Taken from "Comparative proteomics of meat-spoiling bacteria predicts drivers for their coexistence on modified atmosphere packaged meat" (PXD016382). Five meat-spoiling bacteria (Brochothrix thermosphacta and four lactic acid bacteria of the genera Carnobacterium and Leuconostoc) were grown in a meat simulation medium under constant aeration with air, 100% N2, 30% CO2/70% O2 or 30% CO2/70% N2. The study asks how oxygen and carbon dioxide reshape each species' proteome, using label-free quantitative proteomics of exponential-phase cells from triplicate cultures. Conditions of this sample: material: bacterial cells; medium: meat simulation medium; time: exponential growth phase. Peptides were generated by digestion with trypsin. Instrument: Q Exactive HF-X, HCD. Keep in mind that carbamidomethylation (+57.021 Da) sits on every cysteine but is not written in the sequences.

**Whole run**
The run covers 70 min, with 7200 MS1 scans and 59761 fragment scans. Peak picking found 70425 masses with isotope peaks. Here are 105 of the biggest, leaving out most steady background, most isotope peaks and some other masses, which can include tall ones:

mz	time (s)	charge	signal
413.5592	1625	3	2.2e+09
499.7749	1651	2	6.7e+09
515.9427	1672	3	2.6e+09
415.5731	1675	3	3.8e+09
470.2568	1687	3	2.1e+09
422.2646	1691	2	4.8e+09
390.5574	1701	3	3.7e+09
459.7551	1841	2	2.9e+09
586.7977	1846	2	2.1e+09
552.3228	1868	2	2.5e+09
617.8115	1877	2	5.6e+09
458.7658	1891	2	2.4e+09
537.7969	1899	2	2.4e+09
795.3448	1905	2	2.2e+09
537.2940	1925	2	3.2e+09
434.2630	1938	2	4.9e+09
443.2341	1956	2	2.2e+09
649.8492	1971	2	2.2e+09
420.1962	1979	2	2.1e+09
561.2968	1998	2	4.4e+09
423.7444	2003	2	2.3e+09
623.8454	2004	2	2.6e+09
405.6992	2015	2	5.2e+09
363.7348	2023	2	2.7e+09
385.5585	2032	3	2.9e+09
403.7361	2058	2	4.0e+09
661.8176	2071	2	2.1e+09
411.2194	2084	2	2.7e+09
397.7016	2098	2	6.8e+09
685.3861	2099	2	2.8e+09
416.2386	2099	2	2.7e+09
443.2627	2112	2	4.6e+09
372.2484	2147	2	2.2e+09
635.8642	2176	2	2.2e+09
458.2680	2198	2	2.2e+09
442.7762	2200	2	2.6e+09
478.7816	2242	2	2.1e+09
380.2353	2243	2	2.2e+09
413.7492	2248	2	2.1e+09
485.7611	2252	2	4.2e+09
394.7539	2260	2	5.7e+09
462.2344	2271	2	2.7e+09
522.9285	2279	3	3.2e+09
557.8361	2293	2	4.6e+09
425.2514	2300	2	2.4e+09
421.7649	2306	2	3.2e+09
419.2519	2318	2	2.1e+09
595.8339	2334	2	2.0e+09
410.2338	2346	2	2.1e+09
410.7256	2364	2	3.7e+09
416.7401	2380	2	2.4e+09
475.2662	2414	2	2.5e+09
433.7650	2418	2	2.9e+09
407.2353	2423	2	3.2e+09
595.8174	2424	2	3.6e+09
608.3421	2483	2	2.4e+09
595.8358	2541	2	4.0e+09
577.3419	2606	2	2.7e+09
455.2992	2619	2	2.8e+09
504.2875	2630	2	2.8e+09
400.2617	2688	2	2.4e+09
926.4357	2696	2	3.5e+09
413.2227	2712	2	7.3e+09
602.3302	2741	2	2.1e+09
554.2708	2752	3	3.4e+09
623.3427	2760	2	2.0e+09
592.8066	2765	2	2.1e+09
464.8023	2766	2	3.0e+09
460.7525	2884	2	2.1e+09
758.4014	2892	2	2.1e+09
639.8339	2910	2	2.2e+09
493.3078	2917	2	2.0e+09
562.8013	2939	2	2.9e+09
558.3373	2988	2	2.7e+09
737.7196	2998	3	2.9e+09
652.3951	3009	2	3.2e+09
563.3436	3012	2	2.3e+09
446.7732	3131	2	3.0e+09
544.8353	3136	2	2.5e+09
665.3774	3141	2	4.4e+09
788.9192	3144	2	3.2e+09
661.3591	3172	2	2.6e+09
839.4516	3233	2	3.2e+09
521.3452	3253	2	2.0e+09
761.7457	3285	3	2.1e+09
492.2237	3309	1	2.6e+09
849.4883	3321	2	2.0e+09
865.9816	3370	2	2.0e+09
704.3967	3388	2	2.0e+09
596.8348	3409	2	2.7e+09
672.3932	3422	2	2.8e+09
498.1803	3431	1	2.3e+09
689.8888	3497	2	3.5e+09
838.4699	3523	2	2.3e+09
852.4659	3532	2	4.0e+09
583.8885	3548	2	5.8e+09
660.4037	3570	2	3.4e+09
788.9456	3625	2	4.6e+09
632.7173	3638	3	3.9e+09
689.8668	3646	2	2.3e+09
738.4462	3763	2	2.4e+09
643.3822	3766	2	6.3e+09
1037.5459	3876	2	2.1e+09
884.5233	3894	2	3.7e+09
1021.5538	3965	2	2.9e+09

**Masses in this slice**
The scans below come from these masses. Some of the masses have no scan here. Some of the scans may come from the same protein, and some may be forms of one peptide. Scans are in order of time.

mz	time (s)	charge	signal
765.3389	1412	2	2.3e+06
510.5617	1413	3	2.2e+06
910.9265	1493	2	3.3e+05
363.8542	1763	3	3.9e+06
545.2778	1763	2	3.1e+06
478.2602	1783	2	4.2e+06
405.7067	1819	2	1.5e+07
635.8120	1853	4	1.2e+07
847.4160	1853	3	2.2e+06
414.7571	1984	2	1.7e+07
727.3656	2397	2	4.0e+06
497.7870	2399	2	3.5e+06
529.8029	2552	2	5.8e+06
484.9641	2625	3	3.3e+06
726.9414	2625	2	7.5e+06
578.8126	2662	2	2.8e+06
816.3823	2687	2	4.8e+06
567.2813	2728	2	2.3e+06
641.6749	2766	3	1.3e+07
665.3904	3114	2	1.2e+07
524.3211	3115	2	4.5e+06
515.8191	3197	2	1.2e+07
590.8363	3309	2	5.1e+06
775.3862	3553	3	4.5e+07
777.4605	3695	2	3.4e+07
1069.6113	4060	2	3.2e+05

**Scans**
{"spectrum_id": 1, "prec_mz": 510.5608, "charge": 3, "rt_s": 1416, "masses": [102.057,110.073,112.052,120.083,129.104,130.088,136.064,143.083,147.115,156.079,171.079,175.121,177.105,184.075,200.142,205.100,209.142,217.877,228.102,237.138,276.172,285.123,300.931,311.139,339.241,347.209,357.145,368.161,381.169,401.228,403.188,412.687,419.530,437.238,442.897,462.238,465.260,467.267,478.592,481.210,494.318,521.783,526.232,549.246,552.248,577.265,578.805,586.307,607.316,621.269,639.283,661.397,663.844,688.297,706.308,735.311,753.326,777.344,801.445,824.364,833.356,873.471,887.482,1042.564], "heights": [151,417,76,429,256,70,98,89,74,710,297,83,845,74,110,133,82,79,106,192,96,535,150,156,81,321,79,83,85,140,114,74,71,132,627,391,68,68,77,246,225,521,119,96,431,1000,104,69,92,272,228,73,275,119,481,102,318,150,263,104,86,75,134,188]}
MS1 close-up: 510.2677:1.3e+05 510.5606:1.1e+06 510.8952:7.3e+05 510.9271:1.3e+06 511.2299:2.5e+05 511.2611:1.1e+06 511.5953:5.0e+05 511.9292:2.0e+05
Interpretation: HVEDASNAEDDATR
Confidence in the match: 99%
Other possibilities: nothing close
Source protein: tRNA(Ile)-lysidine synthase (tilS, A0A1D2LGT6)
Fragment matches:
175.121: y(1)
276.172: y(2)
347.209: y(3)
462.238: y(4)
577.265: y(5)
706.308: y(6)
777.344: y(7)
237.138: b(2)
481.210: b(4)
552.248: b(5)
639.283: b(6)
753.326: b(7)
824.364: b(8)
412.687: b(8) 2+
688.297: y(6)-H2O
621.269: b(6)-H2O
311.139: b(6)-H2O 2+
735.311: b(7)-H2O
368.161: b(7)-H2O 2+
209.142: a(2)
102.057: imm. E
110.073: imm. H

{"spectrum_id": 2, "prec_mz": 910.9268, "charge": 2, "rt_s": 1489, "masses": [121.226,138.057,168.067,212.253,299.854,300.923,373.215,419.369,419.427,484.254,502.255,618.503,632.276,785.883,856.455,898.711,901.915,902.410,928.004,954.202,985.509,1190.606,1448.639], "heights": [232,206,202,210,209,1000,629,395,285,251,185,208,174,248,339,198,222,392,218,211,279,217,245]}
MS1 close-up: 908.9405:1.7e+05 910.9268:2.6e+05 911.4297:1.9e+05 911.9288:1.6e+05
Interpretation: YSAEQQEEPEKEPEK
Confidence in the match: 60%
Other possibilities: none of these 40%
Source protein: DUF1385 domain-containing protein (BTBSAS_100038, A0A2X0RZM5), if the peptide is right
Fragment matches:
373.215: y(3)
502.255: y(4)
856.455: y(7)
1448.639: b(12)
901.915: p-H2O 2+
902.410: p-NH3 2+

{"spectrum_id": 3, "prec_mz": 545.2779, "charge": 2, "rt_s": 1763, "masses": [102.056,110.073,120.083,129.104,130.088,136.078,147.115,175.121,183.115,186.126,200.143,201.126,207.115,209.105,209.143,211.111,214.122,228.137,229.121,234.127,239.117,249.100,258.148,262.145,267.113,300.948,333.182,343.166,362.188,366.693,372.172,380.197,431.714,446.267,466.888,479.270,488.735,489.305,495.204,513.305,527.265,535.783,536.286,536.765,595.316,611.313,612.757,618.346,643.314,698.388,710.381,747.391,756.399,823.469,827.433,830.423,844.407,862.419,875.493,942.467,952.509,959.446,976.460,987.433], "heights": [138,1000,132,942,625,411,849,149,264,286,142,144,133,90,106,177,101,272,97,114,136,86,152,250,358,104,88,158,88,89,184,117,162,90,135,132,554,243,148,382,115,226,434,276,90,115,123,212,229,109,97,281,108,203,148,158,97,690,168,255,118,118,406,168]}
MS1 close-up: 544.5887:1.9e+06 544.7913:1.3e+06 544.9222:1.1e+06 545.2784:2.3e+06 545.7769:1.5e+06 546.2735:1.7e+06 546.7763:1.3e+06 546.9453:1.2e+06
Interpretation: LNDEEWRK
Confidence in the match: 99%
Other possibilities: nothing close
Source protein: Replicative DNA helicase (dnaC, A0A1D2LGJ3)
Fragment matches:
147.115: y(1)
489.305: y(3)
618.346: y(4)
747.391: y(5)
862.419: y(6)
431.714: y(6) 2+
976.460: y(7)
488.735: y(7) 2+
228.137: b(2)
343.166: b(3)
129.104: y(1)-H2O
130.088: y(1)-NH3
844.407: y(6)-H2O
211.111: b(2)-NH3
200.143: a(2)
536.765: p-NH3 2+
102.056: imm. E
Another precursor seems to contribute: ELREDIADK (2+), giving y(2) 262.145, y(3) 333.182, y(4) 446.267, b(5) 643.314, b(6) 756.399, b(7) 827.433, b(8) 942.467

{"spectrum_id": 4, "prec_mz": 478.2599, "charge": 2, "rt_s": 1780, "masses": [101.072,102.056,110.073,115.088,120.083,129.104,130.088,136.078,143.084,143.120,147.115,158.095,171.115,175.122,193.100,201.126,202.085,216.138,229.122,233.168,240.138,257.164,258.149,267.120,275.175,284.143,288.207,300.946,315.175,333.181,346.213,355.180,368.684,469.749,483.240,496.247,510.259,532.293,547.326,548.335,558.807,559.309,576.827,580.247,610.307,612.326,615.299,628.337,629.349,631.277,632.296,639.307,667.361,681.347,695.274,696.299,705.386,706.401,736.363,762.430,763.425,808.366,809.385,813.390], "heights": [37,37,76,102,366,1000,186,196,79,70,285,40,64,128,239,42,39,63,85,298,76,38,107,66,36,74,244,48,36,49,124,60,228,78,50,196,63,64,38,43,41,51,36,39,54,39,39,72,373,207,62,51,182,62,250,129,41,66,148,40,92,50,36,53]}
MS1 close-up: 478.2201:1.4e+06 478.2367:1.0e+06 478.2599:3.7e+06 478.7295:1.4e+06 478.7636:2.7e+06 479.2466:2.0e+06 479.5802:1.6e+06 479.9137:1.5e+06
Interpretation: (pyro)-QSKPWAQK
Confidence in the match: 99%
Other possibilities: nothing close
Source protein: DUF1385 domain-containing protein (BTBSAS_100038, A0A2X0RZM5)
Fragment matches:
147.115: y(1)
275.175: y(2)
346.213: y(3)
532.293: y(4)
629.349: y(5)
315.175: y(5) 2+
610.307: b(5)
681.347: b(6)
129.104: y(1)-H2O
130.088: y(1)-NH3
257.164: y(2)-H2O
258.149: y(2)-NH3
612.326: y(5)-NH3
469.749: p-NH3 2+
355.180: internal-PWA
483.240: internal-PWAQ
101.072: imm. Q

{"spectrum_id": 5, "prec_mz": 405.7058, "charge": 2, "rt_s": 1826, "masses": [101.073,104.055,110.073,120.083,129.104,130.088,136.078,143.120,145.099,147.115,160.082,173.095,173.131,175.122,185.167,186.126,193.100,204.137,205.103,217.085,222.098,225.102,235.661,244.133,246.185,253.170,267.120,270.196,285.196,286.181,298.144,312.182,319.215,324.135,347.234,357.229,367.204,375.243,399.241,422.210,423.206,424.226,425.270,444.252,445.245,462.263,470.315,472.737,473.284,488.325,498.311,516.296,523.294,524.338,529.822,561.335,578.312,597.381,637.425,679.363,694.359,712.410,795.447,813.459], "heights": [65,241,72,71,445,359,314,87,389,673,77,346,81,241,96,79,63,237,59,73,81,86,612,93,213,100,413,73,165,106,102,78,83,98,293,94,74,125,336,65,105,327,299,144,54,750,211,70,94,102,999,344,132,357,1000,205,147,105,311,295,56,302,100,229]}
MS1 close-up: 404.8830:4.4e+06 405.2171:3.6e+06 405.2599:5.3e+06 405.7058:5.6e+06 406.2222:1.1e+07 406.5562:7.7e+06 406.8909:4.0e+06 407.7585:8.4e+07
Interpretation: MTAGFQR
Confidence in the match: 90%
Other possibilities: nothing close
Source protein: Replicative DNA helicase (dnaC, A0A1D2LGJ3)
Fragment matches:
175.122: y(1)
578.312: y(5)
679.363: y(6)
205.103: a(2)
104.055: imm. M
120.083: imm. F

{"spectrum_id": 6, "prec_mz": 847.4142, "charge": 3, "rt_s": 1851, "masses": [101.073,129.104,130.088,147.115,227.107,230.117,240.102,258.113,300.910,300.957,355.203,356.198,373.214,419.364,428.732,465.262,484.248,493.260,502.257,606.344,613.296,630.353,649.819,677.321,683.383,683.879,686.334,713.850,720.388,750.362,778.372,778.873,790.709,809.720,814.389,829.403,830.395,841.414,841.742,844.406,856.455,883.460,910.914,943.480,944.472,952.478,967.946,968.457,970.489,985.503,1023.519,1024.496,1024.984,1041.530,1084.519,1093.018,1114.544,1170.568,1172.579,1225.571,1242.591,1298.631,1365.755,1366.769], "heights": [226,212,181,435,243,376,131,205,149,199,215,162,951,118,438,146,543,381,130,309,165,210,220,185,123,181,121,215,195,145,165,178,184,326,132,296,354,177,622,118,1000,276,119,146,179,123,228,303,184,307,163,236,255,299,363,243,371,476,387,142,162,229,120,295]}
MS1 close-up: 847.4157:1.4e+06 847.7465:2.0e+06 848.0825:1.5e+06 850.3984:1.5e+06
Interpretation: IGGQHLNYSAEQQEEPEKEPEK
Confidence in the match: 99%
Other possibilities: nothing close
Source protein: DUF1385 domain-containing protein (BTBSAS_100038, A0A2X0RZM5)
Fragment matches:
147.115: y(1)
373.214: y(3)
502.257: y(4)
630.353: y(5)
856.455: y(7)
428.732: y(7) 2+
985.503: y(8)
1114.544: y(9)
1242.591: y(10)
750.362: y(12) 2+
829.403: y(14) 2+
967.946: y(16) 2+
1024.496: y(17) 2+
1093.018: y(18) 2+
790.709: y(20) 3+
809.720: y(21) 3+
356.198: b(4)
493.260: b(5)
606.344: b(6)
720.388: b(7)
883.460: b(8)
970.489: b(9)
1041.530: b(10)
1170.568: b(11)
1298.631: b(12)
649.819: b(12) 2+
713.850: b(13) 2+
778.372: b(14) 2+
1084.519: b(19) 2+
129.104: y(1)-H2O
130.088: y(1)-NH3
355.203: y(3)-H2O
484.248: y(4)-H2O
1225.571: y(10)-NH3
613.296: y(10)-NH3 2+
677.321: y(11)-NH3 2+
952.478: b(9)-H2O
1023.519: b(10)-H2O
465.262: a(5)
841.414: p-H2O 3+
841.742: p-NH3 3+
227.107: internal-EP
230.117: internal-EQ-CO
240.102: internal-EQ-H2O
258.113: internal-EQ
101.073: imm. Q
778.873: b(14) 2+ isotope

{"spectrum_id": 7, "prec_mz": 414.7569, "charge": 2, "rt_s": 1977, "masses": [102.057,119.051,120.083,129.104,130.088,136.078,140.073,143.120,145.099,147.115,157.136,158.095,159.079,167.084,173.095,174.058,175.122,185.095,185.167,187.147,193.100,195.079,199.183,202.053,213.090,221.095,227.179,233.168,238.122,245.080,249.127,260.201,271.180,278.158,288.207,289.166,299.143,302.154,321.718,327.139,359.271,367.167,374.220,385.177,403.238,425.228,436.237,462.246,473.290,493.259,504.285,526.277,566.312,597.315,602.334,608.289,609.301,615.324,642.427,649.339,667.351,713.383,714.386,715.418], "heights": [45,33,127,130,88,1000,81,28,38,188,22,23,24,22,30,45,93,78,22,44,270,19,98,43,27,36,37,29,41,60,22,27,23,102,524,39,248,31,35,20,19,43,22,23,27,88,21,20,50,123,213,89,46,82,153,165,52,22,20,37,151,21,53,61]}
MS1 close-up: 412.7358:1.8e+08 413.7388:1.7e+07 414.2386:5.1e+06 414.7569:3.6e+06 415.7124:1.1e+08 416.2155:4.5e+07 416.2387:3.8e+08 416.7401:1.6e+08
Interpretation: ILEVAQR
Confidence in the match: 90%
Other possibilities: nothing close
Source protein: Replicative DNA helicase (dnaC, A0A1D2LGJ3)
Fragment matches:
175.122: y(1)
374.220: y(3)
473.290: y(4)
602.334: y(5)
715.418: y(6)
227.179: b(2)
158.095: y(1)-NH3
199.183: a(2)
102.057: imm. E

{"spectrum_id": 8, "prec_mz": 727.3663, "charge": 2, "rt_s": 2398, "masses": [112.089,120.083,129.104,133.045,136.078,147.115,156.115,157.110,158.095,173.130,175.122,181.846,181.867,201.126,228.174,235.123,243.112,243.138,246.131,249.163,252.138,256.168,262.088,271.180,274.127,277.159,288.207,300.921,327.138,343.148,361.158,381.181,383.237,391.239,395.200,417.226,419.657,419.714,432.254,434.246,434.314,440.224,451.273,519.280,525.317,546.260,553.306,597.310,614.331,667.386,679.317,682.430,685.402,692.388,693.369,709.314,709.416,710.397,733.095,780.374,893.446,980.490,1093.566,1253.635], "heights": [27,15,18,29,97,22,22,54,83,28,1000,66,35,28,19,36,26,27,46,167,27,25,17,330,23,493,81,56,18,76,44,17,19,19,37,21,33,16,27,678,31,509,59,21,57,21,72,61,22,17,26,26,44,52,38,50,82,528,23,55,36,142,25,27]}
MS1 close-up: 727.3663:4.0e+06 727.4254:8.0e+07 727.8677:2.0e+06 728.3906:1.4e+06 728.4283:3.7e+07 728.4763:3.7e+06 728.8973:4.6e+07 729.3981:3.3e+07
Interpretation: VTCISLTCSPTSK
Confidence in the match: 90%
Other possibilities: nothing close
Source protein: MurR/RpiR family transcriptional regulator (CNY62_05555, A0A1D2KY18)
Fragment matches:
147.115: y(1)
432.254: y(4)
519.280: y(5)
679.317: y(6)
780.374: y(7)
893.446: y(8)
980.490: y(9)
1093.566: y(10)
201.126: b(2)
361.158: b(3)
129.104: y(1)-H2O
343.148: b(3)-H2O
173.130: a(2)
133.045: imm. C(cam)

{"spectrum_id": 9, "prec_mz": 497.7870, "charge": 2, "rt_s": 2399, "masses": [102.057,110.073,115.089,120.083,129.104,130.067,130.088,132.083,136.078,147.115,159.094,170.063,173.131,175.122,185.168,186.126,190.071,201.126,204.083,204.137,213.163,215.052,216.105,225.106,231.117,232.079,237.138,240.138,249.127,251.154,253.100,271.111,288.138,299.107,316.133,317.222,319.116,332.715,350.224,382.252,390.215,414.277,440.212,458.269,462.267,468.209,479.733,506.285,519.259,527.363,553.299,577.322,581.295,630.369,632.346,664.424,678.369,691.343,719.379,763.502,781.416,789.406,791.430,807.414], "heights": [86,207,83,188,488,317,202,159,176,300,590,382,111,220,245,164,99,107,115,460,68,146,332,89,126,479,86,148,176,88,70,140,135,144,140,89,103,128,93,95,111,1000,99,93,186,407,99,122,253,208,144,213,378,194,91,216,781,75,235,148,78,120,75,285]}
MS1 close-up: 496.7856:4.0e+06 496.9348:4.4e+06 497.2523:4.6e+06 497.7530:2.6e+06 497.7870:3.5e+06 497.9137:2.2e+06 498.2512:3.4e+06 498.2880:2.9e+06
Interpretation: (pyro)-QLNELPLGK
Confidence in the match: 90%
Other possibilities: nothing close
Source protein: Transcriptional regulator MraZ (mraZ, A0AB35FYK8, Leuconostoc gelidum)
Fragment matches:
147.115: y(1)
204.137: y(2)
317.222: y(3)
414.277: y(4)
527.363: y(5)
581.295: b(5)
129.104: y(1)-H2O
130.088: y(1)-NH3
186.126: y(2)-H2O
102.057: imm. E

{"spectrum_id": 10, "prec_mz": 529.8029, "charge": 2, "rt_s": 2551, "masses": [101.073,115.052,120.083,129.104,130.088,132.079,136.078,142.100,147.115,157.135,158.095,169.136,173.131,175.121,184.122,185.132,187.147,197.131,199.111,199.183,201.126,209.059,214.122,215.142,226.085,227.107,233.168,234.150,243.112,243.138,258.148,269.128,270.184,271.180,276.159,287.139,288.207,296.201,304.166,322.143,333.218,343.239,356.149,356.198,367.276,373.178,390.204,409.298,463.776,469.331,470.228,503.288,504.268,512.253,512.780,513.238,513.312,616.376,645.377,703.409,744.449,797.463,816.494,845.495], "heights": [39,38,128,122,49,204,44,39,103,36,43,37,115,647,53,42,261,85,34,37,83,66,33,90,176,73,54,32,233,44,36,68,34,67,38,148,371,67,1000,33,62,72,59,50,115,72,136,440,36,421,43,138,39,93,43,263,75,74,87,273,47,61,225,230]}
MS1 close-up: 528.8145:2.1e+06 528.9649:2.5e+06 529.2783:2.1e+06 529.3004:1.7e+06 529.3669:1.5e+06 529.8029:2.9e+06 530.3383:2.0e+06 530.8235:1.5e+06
Interpretation: NQLSLLNEK
Confidence in the match: 99%
Other possibilities: nothing close
Source protein: Nucleoside permease (nupC, A0A1D2LVF5)
Fragment matches:
147.115: y(1)
276.159: y(2)
390.204: y(3)
503.288: y(4)
616.376: y(5)
703.409: y(6)
816.494: y(7)
243.112: b(2)
356.198: b(3)
129.104: y(1)-H2O
130.088: y(1)-NH3
258.148: y(2)-H2O
373.178: y(3)-NH3
463.776: y(8)-H2O 2+
226.085: b(2)-NH3
101.073: imm. Q

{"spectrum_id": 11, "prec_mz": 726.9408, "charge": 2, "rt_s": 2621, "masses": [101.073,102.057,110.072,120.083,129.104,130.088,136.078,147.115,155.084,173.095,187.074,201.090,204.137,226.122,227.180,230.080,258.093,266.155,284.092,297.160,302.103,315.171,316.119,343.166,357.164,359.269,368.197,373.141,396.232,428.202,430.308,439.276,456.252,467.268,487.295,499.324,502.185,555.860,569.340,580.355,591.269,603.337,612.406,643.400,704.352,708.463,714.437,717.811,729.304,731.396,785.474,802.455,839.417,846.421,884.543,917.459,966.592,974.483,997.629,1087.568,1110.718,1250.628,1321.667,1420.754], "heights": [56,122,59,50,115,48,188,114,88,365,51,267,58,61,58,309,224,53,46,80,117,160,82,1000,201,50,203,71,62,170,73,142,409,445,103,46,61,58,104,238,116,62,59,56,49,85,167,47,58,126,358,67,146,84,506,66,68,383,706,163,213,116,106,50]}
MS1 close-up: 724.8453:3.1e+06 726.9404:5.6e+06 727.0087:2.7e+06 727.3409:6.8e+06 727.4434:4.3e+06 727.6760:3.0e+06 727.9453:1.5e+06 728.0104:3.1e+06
Interpretation: NDLIIVAARPSVGK
Confidence in the match: 99%
Other possibilities: nothing close
Source protein: Replicative DNA helicase (dnaC, A0A1D2LGJ3)
Fragment matches:
147.115: y(1)
204.137: y(2)
487.295: y(5)
643.400: y(6)
714.437: y(7)
785.474: y(8)
884.543: y(9)
997.629: y(10)
499.324: y(10) 2+
1110.718: y(11)
555.860: y(11) 2+
612.406: y(12) 2+
230.080: b(2)
343.166: b(3)
456.252: b(4)
569.340: b(5)
966.592: b(9)
129.104: y(1)-H2O
130.088: y(1)-NH3
315.171: a(3)
227.180: internal-LI
Another precursor seems to contribute: AEDGEPCVAYIGADGAGHYVK (3+), giving b(2) 201.090, b(3) 316.119, b(4) 373.141, b(5) 502.185, y(5) 603.337, y(7) 731.396, y(8) 846.421, y(9) 917.459, y(10) 974.483, y(11) 1087.568, y(12) 1250.628, y(13) 1321.667

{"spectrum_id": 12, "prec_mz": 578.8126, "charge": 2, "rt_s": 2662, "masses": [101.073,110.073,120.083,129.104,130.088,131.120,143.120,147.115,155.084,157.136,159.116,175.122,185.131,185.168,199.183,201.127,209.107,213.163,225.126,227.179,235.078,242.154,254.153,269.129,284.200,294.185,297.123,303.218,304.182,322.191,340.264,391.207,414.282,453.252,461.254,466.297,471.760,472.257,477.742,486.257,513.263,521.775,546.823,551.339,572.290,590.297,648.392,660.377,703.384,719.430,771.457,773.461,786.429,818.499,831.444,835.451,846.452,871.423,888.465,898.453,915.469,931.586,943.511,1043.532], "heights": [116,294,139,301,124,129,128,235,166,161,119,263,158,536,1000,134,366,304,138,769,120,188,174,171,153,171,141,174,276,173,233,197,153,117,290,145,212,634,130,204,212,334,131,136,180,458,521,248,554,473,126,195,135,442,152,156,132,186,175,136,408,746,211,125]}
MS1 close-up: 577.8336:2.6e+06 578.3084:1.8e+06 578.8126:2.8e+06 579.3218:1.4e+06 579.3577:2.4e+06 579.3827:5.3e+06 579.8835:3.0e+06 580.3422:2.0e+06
Interpretation: IQETLYFSR
Confidence in the match: 90%
Other possibilities: nothing close
Source protein: Mga helix-turn-helix domain-containing protein (CNY62_07355, A0A1D2LGC1)
Fragment matches:
175.122: y(1)
572.290: y(4)
786.429: y(6)
915.469: y(7)
1043.532: y(8)
242.154: b(2)
898.453: y(7)-NH3
513.263: y(8)-H2O 2+
225.126: b(2)-NH3
101.073: imm. Q
120.083: imm. F

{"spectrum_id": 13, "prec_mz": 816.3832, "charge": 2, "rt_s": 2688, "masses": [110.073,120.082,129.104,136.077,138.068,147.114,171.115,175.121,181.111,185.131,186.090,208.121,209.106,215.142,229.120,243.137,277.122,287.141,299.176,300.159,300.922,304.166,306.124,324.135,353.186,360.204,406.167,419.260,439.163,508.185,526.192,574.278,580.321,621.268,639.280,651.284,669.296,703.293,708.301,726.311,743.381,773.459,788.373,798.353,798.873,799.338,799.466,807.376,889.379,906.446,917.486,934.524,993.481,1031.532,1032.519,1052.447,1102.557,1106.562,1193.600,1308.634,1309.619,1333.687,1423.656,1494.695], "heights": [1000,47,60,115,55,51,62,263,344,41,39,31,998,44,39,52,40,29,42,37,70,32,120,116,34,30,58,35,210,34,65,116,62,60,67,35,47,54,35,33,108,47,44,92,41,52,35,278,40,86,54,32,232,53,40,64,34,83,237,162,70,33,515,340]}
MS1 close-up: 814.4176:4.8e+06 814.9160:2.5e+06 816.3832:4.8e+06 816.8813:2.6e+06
Interpretation: HADDSLSYYYLER
Confidence in the match: 99%
Other possibilities: nothing close
Source protein: DUF1385 domain-containing protein (BTBSAS_100038, A0A2X0RZM5)
Fragment matches:
175.121: y(1)
304.166: y(2)
580.321: y(4)
743.381: y(5)
906.446: y(6)
993.481: y(7)
1106.562: y(8)
1193.600: y(9)
1308.634: y(10)
1423.656: y(11)
1494.695: y(12)
209.106: b(2)
324.135: b(3)
439.163: b(4)
526.192: b(5)
639.280: b(6)
726.311: b(7)
889.379: b(8)
1052.447: b(9)
287.141: y(2)-NH3
306.124: b(3)-H2O
508.185: b(5)-H2O
621.268: b(6)-H2O
708.301: b(7)-H2O
181.111: a(2)
807.376: p-H2O 2+
215.142: internal-LE-CO
243.137: internal-LE
110.073: imm. H
136.077: imm. Y

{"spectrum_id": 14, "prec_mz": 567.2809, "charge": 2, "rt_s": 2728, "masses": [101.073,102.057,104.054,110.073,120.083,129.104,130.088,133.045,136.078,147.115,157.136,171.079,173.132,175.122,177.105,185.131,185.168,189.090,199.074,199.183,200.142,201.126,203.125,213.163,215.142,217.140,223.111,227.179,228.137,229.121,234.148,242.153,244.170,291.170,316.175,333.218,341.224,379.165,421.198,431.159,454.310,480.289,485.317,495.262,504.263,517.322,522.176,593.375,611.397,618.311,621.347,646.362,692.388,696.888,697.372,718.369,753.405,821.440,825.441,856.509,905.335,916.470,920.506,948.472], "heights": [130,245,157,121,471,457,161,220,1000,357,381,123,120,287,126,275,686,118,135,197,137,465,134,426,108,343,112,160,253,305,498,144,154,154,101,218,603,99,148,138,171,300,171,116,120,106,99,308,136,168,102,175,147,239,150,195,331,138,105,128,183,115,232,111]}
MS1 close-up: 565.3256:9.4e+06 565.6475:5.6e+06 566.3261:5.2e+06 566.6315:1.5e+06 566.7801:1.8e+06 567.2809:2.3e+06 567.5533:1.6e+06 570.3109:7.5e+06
Interpretation: no peptide assigned

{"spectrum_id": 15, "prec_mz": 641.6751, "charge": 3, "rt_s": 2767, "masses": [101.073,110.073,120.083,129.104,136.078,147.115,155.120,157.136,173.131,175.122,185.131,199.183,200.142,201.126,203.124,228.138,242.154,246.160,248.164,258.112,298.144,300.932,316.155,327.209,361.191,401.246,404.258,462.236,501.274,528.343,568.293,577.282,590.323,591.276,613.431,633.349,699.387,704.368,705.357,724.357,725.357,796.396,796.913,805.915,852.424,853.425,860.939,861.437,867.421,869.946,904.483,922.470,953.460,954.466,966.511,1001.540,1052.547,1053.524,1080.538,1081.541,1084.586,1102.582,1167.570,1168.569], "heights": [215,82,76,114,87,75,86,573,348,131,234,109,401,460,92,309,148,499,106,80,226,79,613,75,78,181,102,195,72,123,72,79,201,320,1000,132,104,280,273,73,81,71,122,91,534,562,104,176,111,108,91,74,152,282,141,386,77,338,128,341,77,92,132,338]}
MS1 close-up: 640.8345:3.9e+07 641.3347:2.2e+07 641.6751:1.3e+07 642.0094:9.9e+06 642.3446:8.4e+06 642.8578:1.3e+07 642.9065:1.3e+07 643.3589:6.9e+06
Interpretation: ALQEIEHTPSLLETDAR
Confidence in the match: 99%
Other possibilities: nothing close
Source protein: DUF1385 domain-containing protein (BTBSAS_100038, A0A2X0RZM5)
Fragment matches:
175.122: y(1)
246.160: y(2)
361.191: y(3)
462.236: y(4)
591.276: y(5)
704.368: y(6)
904.483: y(8)
1001.540: y(9)
501.274: y(9) 2+
1102.582: y(10)
805.915: y(14) 2+
869.946: y(15) 2+
185.131: b(2)
922.470: b(8)
1084.586: y(10)-H2O
796.913: y(14)-H2O 2+
860.939: y(15)-H2O 2+
861.437: y(15)-NH3 2+
157.136: a(2)
101.073: imm. Q
110.073: imm. H
Another precursor seems to contribute: ISDIFDGEGVTK (2+), giving y(1) 147.115, b(2) 201.126, y(2) 248.164, b(3) 316.155, y(4) 404.258, y(6) 590.323, y(8) 852.424, y(10) 1080.538, y(11) 1167.570

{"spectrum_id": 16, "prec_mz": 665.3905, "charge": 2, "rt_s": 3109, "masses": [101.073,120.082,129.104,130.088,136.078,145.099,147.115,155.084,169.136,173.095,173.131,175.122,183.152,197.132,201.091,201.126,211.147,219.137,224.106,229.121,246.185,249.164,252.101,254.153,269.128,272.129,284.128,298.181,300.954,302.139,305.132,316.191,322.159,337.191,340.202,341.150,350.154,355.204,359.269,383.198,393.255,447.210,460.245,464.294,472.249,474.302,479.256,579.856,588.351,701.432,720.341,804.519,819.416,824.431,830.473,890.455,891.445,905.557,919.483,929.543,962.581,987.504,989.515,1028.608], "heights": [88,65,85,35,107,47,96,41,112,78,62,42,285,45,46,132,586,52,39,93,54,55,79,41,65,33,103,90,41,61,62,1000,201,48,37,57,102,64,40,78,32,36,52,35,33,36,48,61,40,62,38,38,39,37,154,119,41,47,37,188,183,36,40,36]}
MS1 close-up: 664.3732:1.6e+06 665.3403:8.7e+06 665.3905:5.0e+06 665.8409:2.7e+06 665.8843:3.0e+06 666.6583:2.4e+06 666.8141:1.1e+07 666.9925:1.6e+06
Interpretation: NGPVGTVQLAFVK
Confidence in the match: 90%
Other possibilities: nothing close
Source protein: Replicative DNA helicase (dnaC, A0A1D2LGJ3)
Fragment matches:
147.115: y(1)
246.185: y(2)
393.255: y(3)
464.294: y(4)
905.557: y(8)
962.581: y(9)
579.856: y(11) 2+
269.128: b(3)
129.104: y(1)-H2O
130.088: y(1)-NH3
252.101: b(3)-NH3
101.073: imm. Q
120.082: imm. F
Another precursor seems to contribute: EATVVELNDLVK (2+), giving b(2) 201.091, b(3) 302.139, y(3) 359.269, y(4) 474.302, y(6) 701.432, y(7) 830.473, y(8) 929.543, y(9) 1028.608

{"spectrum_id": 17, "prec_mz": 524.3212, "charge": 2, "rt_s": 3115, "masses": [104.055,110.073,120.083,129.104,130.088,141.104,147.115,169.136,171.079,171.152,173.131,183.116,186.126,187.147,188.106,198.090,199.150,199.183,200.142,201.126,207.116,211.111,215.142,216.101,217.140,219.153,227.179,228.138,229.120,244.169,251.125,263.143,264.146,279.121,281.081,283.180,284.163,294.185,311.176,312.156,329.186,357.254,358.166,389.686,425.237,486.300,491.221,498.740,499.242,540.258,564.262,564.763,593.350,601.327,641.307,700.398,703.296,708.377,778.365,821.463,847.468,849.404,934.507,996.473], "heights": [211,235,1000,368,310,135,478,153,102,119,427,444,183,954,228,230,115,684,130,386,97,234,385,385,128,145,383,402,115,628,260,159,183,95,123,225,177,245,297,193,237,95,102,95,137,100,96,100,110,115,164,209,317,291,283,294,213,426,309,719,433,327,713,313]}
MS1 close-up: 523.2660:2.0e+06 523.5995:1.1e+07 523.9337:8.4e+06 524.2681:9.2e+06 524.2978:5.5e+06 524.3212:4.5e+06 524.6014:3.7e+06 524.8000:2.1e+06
Interpretation: ILLDAYAIR
Confidence in the match: 90%
Other possibilities: nothing close
Source protein: MurR/RpiR family transcriptional regulator (CNY62_05555, A0A1D2KY18)
Fragment matches:
593.350: y(5)
708.377: y(6)
821.463: y(7)
227.179: b(2)
199.183: a(2)

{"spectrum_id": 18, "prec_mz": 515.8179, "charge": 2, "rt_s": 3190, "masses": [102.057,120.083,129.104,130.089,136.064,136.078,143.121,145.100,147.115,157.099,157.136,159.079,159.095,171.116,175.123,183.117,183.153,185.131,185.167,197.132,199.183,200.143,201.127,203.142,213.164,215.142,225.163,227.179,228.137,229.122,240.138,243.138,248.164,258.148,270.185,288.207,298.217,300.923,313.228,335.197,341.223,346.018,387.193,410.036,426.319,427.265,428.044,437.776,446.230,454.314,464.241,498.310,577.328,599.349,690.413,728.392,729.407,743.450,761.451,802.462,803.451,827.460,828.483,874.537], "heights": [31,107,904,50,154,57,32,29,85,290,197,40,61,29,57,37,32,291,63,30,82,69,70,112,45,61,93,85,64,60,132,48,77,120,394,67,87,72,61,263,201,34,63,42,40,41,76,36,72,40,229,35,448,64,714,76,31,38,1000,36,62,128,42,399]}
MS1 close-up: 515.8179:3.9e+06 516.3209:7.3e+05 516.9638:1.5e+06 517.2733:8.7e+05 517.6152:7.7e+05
Interpretation: GVIALLESTK
Confidence in the match: 99%
Other possibilities: nothing close
Source protein: DUF1385 domain-containing protein (BTBSAS_100038, A0A2X0RZM5)
Fragment matches:
147.115: y(1)
248.164: y(2)
335.197: y(3)
464.241: y(4)
577.328: y(5)
690.413: y(6)
761.451: y(7)
874.537: y(8)
437.776: y(8) 2+
157.099: b(2)
270.185: b(3)
341.223: b(4)
130.089: y(1)-NH3
446.230: y(4)-H2O
129.104: a(2)
313.228: a(4)
157.136: internal-IA-CO
185.131: internal-IA
185.167: internal-VI-CO
199.183: internal-LL-CO
213.164: internal-VI
215.142: internal-LE-CO
227.179: internal-LL
243.138: internal-LE
298.217: internal-IAL
427.265: internal-ALLE
102.057: imm. E

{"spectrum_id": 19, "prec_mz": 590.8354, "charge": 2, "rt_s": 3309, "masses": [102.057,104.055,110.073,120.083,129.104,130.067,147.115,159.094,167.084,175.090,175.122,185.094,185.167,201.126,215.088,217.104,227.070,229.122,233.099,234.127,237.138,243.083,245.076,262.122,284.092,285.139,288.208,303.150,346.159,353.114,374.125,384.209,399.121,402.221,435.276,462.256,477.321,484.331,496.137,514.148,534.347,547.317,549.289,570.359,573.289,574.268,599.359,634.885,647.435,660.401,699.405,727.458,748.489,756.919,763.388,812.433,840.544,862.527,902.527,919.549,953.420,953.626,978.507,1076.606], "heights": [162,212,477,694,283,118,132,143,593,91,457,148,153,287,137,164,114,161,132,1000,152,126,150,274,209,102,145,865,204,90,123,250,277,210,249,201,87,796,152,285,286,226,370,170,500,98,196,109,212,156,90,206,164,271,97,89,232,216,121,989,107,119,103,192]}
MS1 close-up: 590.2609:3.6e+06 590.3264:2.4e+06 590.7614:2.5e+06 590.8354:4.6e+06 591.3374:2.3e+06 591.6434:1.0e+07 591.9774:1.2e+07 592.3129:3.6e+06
Interpretation: NFGNTLVFIR
Confidence in the match: 99%
Other possibilities: nothing close
Source protein: Mga helix-turn-helix domain-containing protein (CNY62_07355, A0A1D2LGC1)
Fragment matches:
175.122: y(1)
288.208: y(2)
435.276: y(3)
534.347: y(4)
647.435: y(5)
748.489: y(6)
862.527: y(7)
919.549: y(8)
262.122: b(2)
902.527: y(8)-NH3
234.127: a(2)
120.083: imm. F
Another precursor seems to contribute: EMDEEWLLKDPIVR (3+), giving y(4) 484.331, y(5) 599.359, y(6) 727.458, y(7) 840.544, y(8) 953.626

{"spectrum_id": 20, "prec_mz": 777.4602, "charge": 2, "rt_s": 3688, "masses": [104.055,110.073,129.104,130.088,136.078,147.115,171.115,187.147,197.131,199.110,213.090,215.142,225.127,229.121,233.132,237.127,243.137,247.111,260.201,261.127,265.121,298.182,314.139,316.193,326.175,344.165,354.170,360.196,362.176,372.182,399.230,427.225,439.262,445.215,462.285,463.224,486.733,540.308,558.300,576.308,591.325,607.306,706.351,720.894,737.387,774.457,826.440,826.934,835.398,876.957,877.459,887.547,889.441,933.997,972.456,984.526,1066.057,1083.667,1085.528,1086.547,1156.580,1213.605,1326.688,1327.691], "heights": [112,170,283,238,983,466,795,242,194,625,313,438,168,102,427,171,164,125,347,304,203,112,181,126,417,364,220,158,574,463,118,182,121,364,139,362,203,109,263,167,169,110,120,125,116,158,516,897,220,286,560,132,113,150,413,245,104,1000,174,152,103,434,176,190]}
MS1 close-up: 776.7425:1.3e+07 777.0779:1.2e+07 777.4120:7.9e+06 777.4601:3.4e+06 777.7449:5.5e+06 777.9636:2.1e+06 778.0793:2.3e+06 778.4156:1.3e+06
Interpretation: ELEVPVIALSQLSR
Confidence in the match: 90%
Other possibilities: nothing close
Source protein: Replicative DNA helicase (dnaC, A0A1D2LGJ3)
Fragment matches:
774.457: y(7)
887.547: y(8)
1083.667: y(10)
243.137: b(2)
372.182: b(3)
225.127: b(2)-H2O
354.170: b(3)-H2O
215.142: a(2)
Another precursor seems to contribute: TPYTITPDILGALHEDEAMLK (3+), giving y(1) 147.115, b(2) 199.110, y(2) 260.201, b(3) 362.176, b(4) 463.224, b(5) 576.308, y(5) 591.325, y(6) 706.351, y(7) 835.398, b(8) 889.441, y(8) 972.456, y(10) 1156.580, y(11) 1213.605, y(12) 1326.688

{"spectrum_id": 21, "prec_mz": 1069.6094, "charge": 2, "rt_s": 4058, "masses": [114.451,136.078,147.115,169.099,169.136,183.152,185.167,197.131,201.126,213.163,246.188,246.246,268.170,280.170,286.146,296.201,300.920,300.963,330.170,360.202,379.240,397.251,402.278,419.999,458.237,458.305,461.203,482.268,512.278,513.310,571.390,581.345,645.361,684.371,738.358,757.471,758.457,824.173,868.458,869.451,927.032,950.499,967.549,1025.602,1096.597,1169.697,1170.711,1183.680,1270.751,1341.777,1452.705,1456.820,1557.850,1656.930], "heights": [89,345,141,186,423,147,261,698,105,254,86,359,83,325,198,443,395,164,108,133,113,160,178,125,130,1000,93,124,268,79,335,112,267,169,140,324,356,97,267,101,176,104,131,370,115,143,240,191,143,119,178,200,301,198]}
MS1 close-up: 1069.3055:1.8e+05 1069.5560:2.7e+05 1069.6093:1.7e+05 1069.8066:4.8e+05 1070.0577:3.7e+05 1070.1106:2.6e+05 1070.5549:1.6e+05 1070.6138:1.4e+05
Interpretation: DGIPVVTDATGEIIWLPTLK
Confidence in the match: 99%
Other possibilities: nothing close
Source protein: tRNA(Ile)-lysidine synthase (tilS, A0A1D2LGT6)
Fragment matches:
147.115: y(1)
458.305: y(4)
571.390: y(5)
757.471: y(6)
1169.697: y(10)
1270.751: y(11)
1341.777: y(12)
1456.820: y(13)
1557.850: y(14)
1656.930: y(15)
927.032: y(17) 2+
286.146: b(3)
482.268: b(5)
581.345: b(6)
868.458: b(9)
268.170: internal-GIP
296.201: internal-PVV
397.251: internal-PVVT
512.278: internal-PVVTD

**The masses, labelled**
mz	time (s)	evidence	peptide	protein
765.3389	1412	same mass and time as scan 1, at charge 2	HVEDASNAEDDATR	tilS
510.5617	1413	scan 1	HVEDASNAEDDATR	tilS
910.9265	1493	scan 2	YSAEQQEEPEKEPEK (uncertain)	DUF1385 domain-containing protein (A0A2X0RZM5), if the peptide is right
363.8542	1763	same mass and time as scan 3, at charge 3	LNDEEWRK	dnaC
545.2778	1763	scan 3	LNDEEWRK	dnaC
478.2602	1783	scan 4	(pyro)-QSKPWAQK	DUF1385 domain-containing protein (A0A2X0RZM5)
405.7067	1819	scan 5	MTAGFQR	dnaC
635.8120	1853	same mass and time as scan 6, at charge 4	IGGQHLNYSAEQQEEPEKEPEK	DUF1385 domain-containing protein (A0A2X0RZM5)
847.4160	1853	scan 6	IGGQHLNYSAEQQEEPEKEPEK	DUF1385 domain-containing protein (A0A2X0RZM5)
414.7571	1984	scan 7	ILEVAQR	dnaC
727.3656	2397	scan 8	VTCISLTCSPTSK	MurR/RpiR family transcriptional regulator (A0A1D2KY18)
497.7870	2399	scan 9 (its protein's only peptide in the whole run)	(pyro)-QLNELPLGK	mraZ (rests on one peptide)
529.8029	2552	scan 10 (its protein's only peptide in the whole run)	NQLSLLNEK	nupC (rests on one peptide)
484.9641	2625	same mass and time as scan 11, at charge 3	NDLIIVAARPSVGK	dnaC
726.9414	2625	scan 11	NDLIIVAARPSVGK	dnaC
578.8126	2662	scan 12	IQETLYFSR	Mga helix-turn-helix domain-containing protein (A0A1D2LGC1)
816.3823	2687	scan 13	HADDSLSYYYLER	DUF1385 domain-containing protein (A0A2X0RZM5)
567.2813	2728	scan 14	unknown	-
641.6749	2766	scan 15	ALQEIEHTPSLLETDAR	DUF1385 domain-containing protein (A0A2X0RZM5)
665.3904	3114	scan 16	NGPVGTVQLAFVK	dnaC
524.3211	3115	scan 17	ILLDAYAIR	MurR/RpiR family transcriptional regulator (A0A1D2KY18)
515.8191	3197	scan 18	GVIALLESTK	DUF1385 domain-containing protein (A0A2X0RZM5)
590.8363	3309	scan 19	NFGNTLVFIR	Mga helix-turn-helix domain-containing protein (A0A1D2LGC1)
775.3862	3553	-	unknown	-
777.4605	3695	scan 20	ELEVPVIALSQLSR	dnaC
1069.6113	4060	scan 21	DGIPVVTDATGEIIWLPTLK	tilS

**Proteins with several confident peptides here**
- Scans 1 and 21: 2 peptides of tRNA(Ile)-lysidine synthase (tilS, A0A1D2LGT6). These scans cover residues 186-199 and 421-440 of its 462 residues.
- Scans 3, 5, 7, 11, 16 and 20: 6 peptides of Replicative DNA helicase (dnaC, A0A1D2LGJ3). These scans cover residues 145-151, 194-214, 266-273, 351-364 and 422-434 of its 454 residues.
- Scans 4, 6, 13, 15 and 18: 5 peptides of DUF1385 domain-containing protein (BTBSAS_100038, A0A2X0RZM5). These scans cover residues 31-51, 60-91 and 294-310 of its 325 residues. Scan 2 may belong here too.
- Scans 8 and 17: 2 peptides of MurR/RpiR family transcriptional regulator (CNY62_05555, A0A1D2KY18). These scans cover residues 195-207 and 243-251 of its 258 residues.
- Scans 12 and 19: 2 peptides of Mga helix-turn-helix domain-containing protein (CNY62_07355, A0A1D2LGC1). These scans cover residues 249-257 and 460-469 of its 478 residues.